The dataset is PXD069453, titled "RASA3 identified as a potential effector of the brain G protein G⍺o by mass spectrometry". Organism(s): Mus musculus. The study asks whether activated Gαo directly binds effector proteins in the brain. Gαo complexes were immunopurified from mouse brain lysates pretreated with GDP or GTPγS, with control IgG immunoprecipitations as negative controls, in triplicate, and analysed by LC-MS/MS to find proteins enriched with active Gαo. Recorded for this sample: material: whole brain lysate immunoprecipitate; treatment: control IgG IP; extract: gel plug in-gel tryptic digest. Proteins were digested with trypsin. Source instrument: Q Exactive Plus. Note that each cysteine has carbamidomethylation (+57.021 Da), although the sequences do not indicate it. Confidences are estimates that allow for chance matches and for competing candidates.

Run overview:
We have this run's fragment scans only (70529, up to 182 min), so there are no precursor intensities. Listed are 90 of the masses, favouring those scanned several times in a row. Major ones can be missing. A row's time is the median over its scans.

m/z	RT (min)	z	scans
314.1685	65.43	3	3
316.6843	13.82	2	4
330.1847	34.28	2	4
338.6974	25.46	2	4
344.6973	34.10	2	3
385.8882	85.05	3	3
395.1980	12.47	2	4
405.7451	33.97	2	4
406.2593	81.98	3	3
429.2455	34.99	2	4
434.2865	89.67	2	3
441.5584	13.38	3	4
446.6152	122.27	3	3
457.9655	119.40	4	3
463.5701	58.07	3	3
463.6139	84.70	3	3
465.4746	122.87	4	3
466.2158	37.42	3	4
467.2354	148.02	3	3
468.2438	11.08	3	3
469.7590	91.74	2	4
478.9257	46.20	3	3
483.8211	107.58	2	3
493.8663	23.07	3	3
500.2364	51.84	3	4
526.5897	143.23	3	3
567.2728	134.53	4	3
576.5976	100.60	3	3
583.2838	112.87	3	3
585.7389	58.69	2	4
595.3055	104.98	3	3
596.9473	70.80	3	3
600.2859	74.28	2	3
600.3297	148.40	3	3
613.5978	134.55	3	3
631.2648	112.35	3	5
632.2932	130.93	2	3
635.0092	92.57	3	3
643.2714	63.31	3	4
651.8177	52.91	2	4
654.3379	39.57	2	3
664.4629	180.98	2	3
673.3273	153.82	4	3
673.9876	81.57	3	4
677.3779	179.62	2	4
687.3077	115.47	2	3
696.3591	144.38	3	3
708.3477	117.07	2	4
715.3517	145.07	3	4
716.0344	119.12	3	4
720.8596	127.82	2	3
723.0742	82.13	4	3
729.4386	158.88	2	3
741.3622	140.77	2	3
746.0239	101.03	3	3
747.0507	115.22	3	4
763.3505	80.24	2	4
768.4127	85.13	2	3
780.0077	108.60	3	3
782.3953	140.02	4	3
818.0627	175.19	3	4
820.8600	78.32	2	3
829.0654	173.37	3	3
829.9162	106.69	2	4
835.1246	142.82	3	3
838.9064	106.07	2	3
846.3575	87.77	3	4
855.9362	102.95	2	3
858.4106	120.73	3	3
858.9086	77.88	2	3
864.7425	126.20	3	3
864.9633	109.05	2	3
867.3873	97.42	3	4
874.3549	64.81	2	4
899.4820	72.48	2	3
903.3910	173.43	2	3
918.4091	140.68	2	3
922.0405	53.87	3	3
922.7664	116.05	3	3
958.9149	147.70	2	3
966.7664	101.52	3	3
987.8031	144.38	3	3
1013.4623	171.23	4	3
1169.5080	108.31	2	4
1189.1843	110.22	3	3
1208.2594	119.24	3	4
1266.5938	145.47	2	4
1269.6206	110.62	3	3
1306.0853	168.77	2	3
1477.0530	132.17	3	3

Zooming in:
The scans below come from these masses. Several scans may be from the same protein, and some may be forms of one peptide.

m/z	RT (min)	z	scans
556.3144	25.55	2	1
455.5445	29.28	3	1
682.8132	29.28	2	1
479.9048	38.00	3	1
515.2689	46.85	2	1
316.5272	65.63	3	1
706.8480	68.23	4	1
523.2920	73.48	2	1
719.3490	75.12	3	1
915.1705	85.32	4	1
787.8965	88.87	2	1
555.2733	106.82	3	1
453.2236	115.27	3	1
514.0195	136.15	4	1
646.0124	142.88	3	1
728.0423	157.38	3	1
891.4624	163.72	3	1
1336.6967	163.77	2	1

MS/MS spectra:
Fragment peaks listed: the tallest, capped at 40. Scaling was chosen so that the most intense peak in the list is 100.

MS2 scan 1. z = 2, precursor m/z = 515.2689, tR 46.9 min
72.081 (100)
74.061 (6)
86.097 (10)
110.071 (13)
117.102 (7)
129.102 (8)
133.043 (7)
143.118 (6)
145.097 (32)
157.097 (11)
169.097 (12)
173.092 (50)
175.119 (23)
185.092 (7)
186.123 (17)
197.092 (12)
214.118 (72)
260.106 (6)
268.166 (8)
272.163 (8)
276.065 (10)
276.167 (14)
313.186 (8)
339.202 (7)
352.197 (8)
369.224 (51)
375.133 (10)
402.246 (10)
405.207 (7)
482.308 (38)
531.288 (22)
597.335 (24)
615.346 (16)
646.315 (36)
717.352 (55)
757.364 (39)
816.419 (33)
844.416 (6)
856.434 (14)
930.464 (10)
Putative peptide: VNVADEVQR
Probability: 0.99
Peak labels: 72.081 Imm-V, 175.119 y1, 186.123 a2, 197.092 b2-NH3, 214.118 b2, 313.186 b3, 402.246 y3, 531.288 y4, 646.315 y5, 717.352 y6, 816.419 y7, 930.464 y8
Probable second peptide in the scan: TAVCDIPPR [z=2] - 173.092 b2, 369.224 y3, 482.308 y4, 597.335 y5, 757.364 y6, 856.434 y7

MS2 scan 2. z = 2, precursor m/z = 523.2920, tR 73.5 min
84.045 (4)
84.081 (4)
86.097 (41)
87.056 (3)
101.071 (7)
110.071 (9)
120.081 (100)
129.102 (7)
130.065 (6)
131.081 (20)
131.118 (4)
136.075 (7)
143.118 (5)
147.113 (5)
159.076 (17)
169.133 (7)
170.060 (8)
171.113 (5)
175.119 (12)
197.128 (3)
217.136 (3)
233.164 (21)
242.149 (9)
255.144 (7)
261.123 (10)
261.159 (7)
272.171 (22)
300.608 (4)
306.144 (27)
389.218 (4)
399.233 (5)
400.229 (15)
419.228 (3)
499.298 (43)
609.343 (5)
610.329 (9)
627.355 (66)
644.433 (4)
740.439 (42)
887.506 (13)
Putative peptide: SAFLQVQPR
Probability: 0.99
Peak labels: 84.045 Imm-Q-NH3, 86.097 Imm-L/I, 101.071 Imm-Q, 120.081 Imm-F, 131.081 a2, 159.076 b2, 175.119 y1, 233.164 internal FL-CO, 242.149 internal LQ, 255.144 y2-NH3, 261.159 internal FL, 272.171 y2, 306.144 b3, 389.218 internal FLQ, 400.229 y3, 419.228 b4, 499.298 y4, 610.329 y5-NH3, 627.355 y5, 740.439 y6, 887.506 y7

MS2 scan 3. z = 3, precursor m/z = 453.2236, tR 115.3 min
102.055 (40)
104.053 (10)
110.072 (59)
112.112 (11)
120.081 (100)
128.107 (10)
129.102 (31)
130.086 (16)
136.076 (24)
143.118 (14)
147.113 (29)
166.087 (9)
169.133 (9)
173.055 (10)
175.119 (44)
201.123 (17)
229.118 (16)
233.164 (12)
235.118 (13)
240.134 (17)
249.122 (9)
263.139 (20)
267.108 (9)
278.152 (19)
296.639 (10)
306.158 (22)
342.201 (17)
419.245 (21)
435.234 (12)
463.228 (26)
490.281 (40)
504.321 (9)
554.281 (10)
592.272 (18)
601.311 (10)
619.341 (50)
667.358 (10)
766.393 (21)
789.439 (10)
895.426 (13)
Putative peptide: (+26)-LGEHEFEALMR
Probability: 0.85
Not ruled out: something else 0.15
Peak labels: 102.055 Imm-E, 104.053 Imm-M, 110.072 Imm-H, 112.112 a1, 120.081 Imm-F, 169.133 a2, 175.119 y1, 267.108 internal EH, 296.639 b5++, 306.158 y2, 419.245 y3, 435.234 a4, 463.228 b4, 490.281 y4, 592.272 b5, 601.311 y5-H2O, 766.393 y6, 895.426 y7

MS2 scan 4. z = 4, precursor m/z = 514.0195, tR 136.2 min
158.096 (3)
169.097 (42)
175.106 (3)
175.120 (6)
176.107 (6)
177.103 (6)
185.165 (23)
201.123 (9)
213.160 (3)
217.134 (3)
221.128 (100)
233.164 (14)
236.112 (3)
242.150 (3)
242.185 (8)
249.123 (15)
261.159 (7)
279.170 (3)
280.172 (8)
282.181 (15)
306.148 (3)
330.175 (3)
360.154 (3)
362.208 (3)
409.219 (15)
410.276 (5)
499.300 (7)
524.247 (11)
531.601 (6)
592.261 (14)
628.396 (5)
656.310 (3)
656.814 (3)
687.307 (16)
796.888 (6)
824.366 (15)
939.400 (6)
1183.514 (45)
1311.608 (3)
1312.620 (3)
Putative peptide: TFIVPAIKPFDHYDFSR
Probability: 0.99
Peak labels: 169.097 internal PA, 175.120 y1, 185.165 internal IV-CO, 213.160 internal IV, 221.128 a2, 233.164 internal FI-CO, 242.185 internal IK, 249.123 b2, 261.159 internal FI, 282.181 internal PAI, 360.154 internal PFD, 362.208 b3, 409.219 y3, 410.276 internal PAIK, 524.247 y4, 531.601 y13+++, 592.261 y9++, 656.310 y10++, 656.814 y10++ isotope, 687.307 y5, 796.888 y13++, 824.366 y6, 939.400 y7, 1183.514 y9, 1311.608 y10, 1312.620 y10 isotope

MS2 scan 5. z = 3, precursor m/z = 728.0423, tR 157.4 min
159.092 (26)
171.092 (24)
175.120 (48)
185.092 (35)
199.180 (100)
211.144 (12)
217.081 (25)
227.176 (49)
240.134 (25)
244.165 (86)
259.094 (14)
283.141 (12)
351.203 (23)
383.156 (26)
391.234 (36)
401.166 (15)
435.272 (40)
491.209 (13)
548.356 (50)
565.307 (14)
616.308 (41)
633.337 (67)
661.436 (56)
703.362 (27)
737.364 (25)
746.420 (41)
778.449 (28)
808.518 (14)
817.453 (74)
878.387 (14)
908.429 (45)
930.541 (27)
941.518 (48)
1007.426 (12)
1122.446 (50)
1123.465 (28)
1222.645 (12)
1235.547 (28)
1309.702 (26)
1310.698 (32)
Putative peptide: ILEEMEKSDANNFLILFR
Probability: 0.99
Peak labels: 175.120 y1, 199.180 a2, 227.176 b2, 435.272 y3, 548.356 y4, 616.308 b5, 661.436 y5, 808.518 y6, 1222.645 y10, 1309.702 y11, 1310.698 y11 isotope

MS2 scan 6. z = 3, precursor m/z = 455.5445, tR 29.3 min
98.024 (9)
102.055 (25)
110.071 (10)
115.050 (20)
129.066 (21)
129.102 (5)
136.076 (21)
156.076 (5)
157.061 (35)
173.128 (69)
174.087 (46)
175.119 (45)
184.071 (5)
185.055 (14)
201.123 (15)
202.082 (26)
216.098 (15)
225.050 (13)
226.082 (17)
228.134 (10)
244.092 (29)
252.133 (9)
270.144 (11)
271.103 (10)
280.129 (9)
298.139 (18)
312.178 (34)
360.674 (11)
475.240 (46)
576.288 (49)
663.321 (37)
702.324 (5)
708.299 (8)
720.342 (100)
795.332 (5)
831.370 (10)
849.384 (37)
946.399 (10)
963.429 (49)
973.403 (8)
Putative peptide: NSSINEGSTYHR
Probability: 0.99
Peak labels: 102.055 Imm-E, 110.071 Imm-H, 136.076 Imm-Y, 173.128 internal SI-CO, 174.087 a2, 175.119 y1, 184.071 b2-H2O, 185.055 b2-NH3, 201.123 internal SI, 202.082 b2, 216.098 internal NE-CO, 226.082 internal NE-H2O, 228.134 internal IN, 244.092 internal NE, 271.103 b3-H2O, 312.178 y2, 360.674 y6++, 475.240 y3, 576.288 y4, 663.321 y5, 702.324 y6-H2O, 720.342 y6, 831.370 y7-H2O, 849.384 y7, 946.399 y8-NH3, 963.429 y8

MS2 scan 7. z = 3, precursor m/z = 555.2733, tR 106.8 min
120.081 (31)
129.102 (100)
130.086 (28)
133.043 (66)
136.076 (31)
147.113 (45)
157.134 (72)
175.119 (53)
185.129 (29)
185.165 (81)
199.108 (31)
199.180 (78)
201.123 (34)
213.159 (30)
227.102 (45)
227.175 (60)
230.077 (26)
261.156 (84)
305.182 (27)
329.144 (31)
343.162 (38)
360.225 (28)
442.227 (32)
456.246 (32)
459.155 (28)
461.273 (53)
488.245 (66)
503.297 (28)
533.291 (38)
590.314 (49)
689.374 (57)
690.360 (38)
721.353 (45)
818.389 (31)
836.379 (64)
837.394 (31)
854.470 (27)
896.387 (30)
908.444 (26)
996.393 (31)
Putative peptide: ILVDNLCDMETVNK
Probability: 0.99
Peak labels: 129.102 y1-H2O, 130.086 y1-NH3, 133.043 Imm-C(cam), 147.113 y1, 199.180 a2, 227.175 b2, 261.156 y2, 329.144 internal VDN, 343.162 internal DNL, 360.225 y3, 442.227 internal LVDN, 461.273 y4, 590.314 y5, 721.353 y6, 836.379 y7

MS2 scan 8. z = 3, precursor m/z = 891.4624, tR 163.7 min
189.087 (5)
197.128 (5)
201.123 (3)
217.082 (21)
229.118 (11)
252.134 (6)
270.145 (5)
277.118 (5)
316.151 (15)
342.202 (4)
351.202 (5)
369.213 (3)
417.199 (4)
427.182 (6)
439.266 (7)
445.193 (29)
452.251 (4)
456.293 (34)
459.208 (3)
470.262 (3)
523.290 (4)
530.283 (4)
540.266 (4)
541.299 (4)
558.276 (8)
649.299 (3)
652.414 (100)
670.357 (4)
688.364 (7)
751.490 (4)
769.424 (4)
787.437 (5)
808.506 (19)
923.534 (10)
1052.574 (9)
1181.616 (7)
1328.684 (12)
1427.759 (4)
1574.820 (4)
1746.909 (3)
Putative peptide: SEVEIPATVTAFVFEEDGVPVPALR
Probability: 0.99
Peak labels: 189.087 a2, 197.128 internal VP, 201.123 internal TV, 217.082 b2, 229.118 internal EV, 252.134 internal PAT-H2O, 270.145 internal PAT, 277.118 internal FE, 316.151 b3, 342.202 internal VEI, 369.213 internal PATV, 417.199 a4, 427.182 b4-H2O, 439.266 y4-NH3, 445.193 b4, 456.293 y4, 470.262 internal PATVT, 530.283 a5, 540.266 b5-H2O, 541.299 internal PATVTA, 558.276 b5, 652.414 y6, 808.506 y8, 923.534 y9, 1052.574 y10, 1181.616 y11, 1328.684 y12, 1427.759 y13, 1574.820 y14, 1746.909 y16

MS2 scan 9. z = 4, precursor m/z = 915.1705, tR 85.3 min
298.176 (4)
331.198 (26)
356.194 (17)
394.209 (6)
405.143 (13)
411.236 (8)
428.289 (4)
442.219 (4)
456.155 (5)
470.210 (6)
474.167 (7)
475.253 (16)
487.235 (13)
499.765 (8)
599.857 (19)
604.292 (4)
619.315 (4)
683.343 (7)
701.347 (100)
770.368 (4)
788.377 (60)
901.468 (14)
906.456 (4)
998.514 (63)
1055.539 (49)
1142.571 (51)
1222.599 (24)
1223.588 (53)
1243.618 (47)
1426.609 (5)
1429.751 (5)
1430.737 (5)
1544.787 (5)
Putative peptide: GLGQMTTNADTDGDSYKDKTESVTSGPLSPEGSPSK
Probability: 0.90
Peak labels: 298.176 internal PLS, 331.198 y3, 356.194 b4, 470.210 b5-NH3, 475.253 y5, 487.235 b5, 499.765 y10++, 604.292 y6, 683.343 y7-H2O, 701.347 y7, 770.368 y8-H2O, 788.377 y8, 901.468 y9, 998.514 y10, 1055.539 y11, 1142.571 y12, 1243.618 y13

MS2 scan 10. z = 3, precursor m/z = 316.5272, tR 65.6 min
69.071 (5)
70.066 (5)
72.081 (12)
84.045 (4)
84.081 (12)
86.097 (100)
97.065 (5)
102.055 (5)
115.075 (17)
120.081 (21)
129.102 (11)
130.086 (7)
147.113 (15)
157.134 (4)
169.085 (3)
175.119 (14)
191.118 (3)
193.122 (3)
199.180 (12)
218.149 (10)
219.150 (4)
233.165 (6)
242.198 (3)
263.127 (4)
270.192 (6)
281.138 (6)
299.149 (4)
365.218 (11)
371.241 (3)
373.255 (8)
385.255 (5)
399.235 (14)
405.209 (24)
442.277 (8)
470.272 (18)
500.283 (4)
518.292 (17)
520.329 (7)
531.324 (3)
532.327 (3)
Putative peptide: RIEAIFAK
Probability: 0.99
Peak labels: 84.045 Imm-E-H2O, 84.081 Imm-K-NH3, 86.097 Imm-L/I, 102.055 Imm-E, 120.081 Imm-F, 129.102 y1-H2O, 130.086 y1-NH3, 147.113 y1, 191.118 b3-H2O++, 218.149 y2, 242.198 a2, 270.192 b2, 365.218 y3, 371.241 a3, 399.235 b3, 442.277 a4, 470.272 b4

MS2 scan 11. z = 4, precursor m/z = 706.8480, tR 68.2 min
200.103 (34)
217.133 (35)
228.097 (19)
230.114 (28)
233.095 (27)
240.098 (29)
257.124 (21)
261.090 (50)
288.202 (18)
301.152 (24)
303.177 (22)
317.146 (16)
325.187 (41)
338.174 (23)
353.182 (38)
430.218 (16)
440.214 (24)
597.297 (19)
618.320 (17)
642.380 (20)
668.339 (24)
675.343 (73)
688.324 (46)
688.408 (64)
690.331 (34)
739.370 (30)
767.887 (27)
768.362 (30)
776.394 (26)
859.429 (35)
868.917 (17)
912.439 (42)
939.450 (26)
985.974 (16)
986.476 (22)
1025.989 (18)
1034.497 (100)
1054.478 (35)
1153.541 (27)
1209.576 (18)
Putative peptide: QAGLSSAAAPFSSDSPRPTHPSPQSSTR
Probability: 0.90
Peak labels: 200.103 b2, 230.114 internal SAA, 240.098 b3-NH3, 257.124 b3, 301.152 internal SAAA, 317.146 internal SSAA, 338.174 y6++, 353.182 b4-NH3, 430.218 y8++, 440.214 b5-NH3, 597.297 b7-H2O, 668.339 b8-H2O, 675.343 y6, 688.324 b21+++, 739.370 b9-H2O, 767.887 y14++, 859.429 y8, 868.917 y16++, 912.439 y17++, 985.974 y18++, 986.476 y18++ isotope, 1025.989 y19-NH3++, 1034.497 y19++

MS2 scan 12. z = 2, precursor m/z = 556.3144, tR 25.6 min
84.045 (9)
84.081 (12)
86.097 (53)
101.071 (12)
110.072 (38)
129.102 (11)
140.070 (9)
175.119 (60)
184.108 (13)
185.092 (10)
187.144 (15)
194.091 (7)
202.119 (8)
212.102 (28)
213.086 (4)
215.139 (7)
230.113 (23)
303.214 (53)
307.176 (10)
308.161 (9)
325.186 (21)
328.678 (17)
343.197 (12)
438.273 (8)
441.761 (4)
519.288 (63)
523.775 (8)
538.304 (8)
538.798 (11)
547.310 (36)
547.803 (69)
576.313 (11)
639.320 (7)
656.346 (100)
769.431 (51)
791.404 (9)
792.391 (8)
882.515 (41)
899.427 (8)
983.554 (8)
Putative peptide: QTLLHSEKR
Probability: 0.99
Peak labels: 84.045 Imm-E-H2O, 84.081 Imm-K-NH3, 86.097 Imm-L/I, 101.071 a1, 110.072 Imm-H, 175.119 y1, 187.144 internal TL-CO, 202.119 a2, 212.102 b2-H2O, 213.086 b2-NH3, 215.139 internal TL, 230.113 b2, 303.214 y2, 325.186 b3-H2O, 328.678 y5++, 343.197 b3, 438.273 b4-H2O, 441.761 y7++, 519.288 y4, 547.310 precursor-H2O++, 547.803 precursor-NH3++, 576.313 b5-NH3, 639.320 y5-NH3, 656.346 y5, 769.431 y6, 791.404 b7-H2O, 792.391 b7-NH3, 882.515 y7, 983.554 y8

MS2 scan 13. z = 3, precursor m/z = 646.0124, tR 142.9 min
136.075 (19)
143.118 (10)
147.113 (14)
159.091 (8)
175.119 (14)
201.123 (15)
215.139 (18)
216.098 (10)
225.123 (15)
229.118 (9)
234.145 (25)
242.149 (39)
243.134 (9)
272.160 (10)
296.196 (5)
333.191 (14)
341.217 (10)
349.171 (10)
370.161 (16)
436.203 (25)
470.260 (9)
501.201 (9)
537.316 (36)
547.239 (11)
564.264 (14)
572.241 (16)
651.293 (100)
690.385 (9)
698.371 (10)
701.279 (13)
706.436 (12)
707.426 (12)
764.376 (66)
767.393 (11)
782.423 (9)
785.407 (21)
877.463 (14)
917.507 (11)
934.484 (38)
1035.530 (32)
Putative peptide: no reliable match

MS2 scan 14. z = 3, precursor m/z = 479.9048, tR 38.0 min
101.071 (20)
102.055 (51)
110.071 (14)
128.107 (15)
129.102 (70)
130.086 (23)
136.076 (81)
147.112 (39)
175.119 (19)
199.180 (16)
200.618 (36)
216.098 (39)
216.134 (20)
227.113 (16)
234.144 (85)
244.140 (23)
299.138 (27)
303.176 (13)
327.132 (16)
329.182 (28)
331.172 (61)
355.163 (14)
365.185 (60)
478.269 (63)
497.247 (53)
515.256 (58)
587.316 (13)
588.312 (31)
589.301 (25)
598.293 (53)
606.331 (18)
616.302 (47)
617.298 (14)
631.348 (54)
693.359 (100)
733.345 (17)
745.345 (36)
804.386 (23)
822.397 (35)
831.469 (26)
Putative peptide: SRSPSTESQLMSK
Probability: 0.99
Peak labels: 101.071 Imm-Q, 102.055 Imm-E, 129.102 y1-H2O, 130.086 y1-NH3, 147.112 y1, 216.098 internal SQ, 216.134 y2-H2O, 227.113 b2-NH3, 234.144 y2, 244.140 b2, 303.176 a3, 329.182 internal SQL, 331.172 b3, 365.185 y3, 478.269 y4, 497.247 b5-H2O, 515.256 b5, 588.312 y5-H2O, 589.301 y5-NH3, 598.293 b6-H2O, 606.331 y5, 616.302 b6, 693.359 y6, 745.345 b7, 804.386 y7-H2O, 822.397 y7

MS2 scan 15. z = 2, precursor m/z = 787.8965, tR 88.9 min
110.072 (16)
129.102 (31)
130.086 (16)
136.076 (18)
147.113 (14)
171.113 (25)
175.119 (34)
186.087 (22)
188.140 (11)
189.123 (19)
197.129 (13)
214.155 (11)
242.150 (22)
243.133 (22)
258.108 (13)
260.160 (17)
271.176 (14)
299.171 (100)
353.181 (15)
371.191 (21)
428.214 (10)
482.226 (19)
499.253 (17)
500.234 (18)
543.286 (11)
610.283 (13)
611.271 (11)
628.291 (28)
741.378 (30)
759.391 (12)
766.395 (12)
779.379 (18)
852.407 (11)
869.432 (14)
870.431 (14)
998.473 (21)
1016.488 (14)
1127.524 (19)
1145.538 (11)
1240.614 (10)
Putative peptide: SRLGEHEFEALMR
Probability: 0.70
Not ruled out: something else 0.30
Peak labels: 110.072 Imm-H, 175.119 y1, 543.286 b5, 766.395 y6, 779.379 precursor-NH3++

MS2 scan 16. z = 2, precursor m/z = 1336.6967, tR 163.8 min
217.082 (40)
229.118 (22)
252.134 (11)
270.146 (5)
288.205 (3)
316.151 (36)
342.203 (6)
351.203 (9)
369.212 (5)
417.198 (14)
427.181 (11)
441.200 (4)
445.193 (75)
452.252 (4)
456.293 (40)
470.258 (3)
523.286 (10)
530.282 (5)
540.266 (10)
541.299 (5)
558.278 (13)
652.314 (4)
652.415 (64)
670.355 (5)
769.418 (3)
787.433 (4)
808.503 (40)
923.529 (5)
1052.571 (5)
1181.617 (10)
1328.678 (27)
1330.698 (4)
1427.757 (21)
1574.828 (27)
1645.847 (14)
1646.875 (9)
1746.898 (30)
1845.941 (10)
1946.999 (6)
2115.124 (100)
The same neutral mass as scan 8, at another charge and at about the same time. The peaks in common include scan 8's y8, y9, y10, y11, y12, y13, y14 and y16.
Putative peptide: SEVEIPATVTAFVFEEDGVPVPALR
Probability: 0.99
Peak labels: 217.082 b2, 229.118 internal EV, 252.134 internal PAT-H2O, 270.146 internal PAT, 288.205 y2, 316.151 b3, 342.203 internal VEI, 369.212 internal PATV, 417.198 a4, 427.181 b4-H2O, 445.193 b4, 456.293 y4, 470.258 internal PATVT, 530.282 a5, 540.266 b5-H2O, 541.299 internal PATVTA, 558.278 b5, 652.415 y6, 808.503 y8, 923.529 y9, 1052.571 y10, 1181.617 y11, 1328.678 y12, 1427.757 y13, 1574.828 y14, 1645.847 y15, 1746.898 y16, 1946.999 y18, 2115.124 y20

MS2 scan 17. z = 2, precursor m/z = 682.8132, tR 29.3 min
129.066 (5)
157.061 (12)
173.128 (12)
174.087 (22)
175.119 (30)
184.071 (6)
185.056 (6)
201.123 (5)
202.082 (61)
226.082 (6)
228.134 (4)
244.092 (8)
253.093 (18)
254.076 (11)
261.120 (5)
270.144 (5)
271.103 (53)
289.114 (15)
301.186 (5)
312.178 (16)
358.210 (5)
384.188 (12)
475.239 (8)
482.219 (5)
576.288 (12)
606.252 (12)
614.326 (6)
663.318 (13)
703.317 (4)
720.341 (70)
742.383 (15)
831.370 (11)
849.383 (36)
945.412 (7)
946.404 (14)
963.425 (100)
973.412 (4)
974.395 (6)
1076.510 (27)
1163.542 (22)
The same neutral mass as scan 6, in a different charge state and at about the same time. Shared peaks include scan 6's y1, y2, y3, y4, y5, y6, y7 and y8.
Putative peptide: NSSINEGSTYHR
Probability: 0.99
Peak labels: 173.128 internal SI-CO, 174.087 a2, 175.119 y1, 184.071 b2-H2O, 185.056 b2-NH3, 201.123 internal SI, 202.082 b2, 226.082 internal NE-H2O, 228.134 internal IN, 244.092 internal NE, 261.120 a3, 271.103 b3-H2O, 289.114 b3, 312.178 y2, 384.188 b4-H2O, 475.239 y3, 482.219 y8++, 576.288 y4, 663.318 y5, 703.317 y6-NH3, 720.341 y6, 831.370 y7-H2O, 849.383 y7, 945.412 y8-H2O, 946.404 y8-NH3, 963.425 y8, 1076.510 y9, 1163.542 y10

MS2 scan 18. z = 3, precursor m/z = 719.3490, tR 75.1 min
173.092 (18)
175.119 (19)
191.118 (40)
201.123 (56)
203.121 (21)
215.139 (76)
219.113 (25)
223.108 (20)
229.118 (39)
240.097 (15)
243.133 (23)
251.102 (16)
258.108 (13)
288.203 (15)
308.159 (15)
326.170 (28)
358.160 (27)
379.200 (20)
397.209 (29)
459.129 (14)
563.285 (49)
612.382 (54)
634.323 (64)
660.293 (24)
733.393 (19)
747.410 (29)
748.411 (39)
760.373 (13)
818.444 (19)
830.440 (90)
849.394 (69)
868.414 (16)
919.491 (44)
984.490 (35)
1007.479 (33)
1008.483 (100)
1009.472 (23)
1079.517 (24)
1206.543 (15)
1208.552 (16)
Putative peptide: no reliable match

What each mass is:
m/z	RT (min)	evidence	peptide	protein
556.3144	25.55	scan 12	QTLLHSEKR	Ppp1r12a
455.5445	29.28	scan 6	NSSINEGSTYHR	Ppp1r12a
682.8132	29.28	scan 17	NSSINEGSTYHR	Ppp1r12a
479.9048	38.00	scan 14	SRSPSTESQLMSK	Add2
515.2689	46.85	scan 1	VNVADEVQR	Add2
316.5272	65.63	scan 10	RIEAIFAK	Camsap3
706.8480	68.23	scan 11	QAGLSSAAAPFSSDSPRPTHPSPQSSTR	Camsap2
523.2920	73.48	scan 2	SAFLQVQPR	Camsap3
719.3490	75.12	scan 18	not assigned	-
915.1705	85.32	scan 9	GLGQMTTNADTDGDSYKDKTESVTSGPLSPEGSPSK	Add2
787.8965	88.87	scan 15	SRLGEHEFEALMR (uncertain)	Add2, if the peptide is right
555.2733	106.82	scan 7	ILVDNLCDMETVNK	Ppp1r12a
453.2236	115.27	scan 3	(+26)-LGEHEFEALMR	Add2
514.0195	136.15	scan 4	TFIVPAIKPFDHYDFSR	Camsap2
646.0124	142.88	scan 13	not assigned	-
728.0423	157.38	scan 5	ILEEMEKSDANNFLILFR	Camsap2
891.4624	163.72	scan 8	SEVEIPATVTAFVFEEDGVPVPALR	Add2
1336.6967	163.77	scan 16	SEVEIPATVTAFVFEEDGVPVPALR	Add2

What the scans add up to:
- Scans 1, 3, 8, 9, 14 and 16: 5 peptides of Beta-adducin (Add2, Q9QYB8). These scans cover residues 360-370, 396-420, 443-451, 528-540 and 664-699 of its 725 residues. Scan 15 may belong here too.
- Scans 2 and 10: 2 peptides of Calmodulin-regulated spectrin-associated protein 3 (Camsap3, Q80VC9). These scans cover residues 621-628 and 636-644 of its 1252 residues.
- Scans 4, 5 and 11: 3 peptides of Calmodulin-regulated spectrin-associated protein 2 (Camsap2, Q8C1B1). These scans cover residues 13-29, 922-949 and 1358-1375 of its 1461 residues.
- Scans 6, 7, 12 and 17: 3 peptides of Protein phosphatase 1 regulatory subunit 12A (Ppp1r12a, Q9DBR7). These scans cover residues 250-263, 287-295 and 540-551 of its 1029 residues.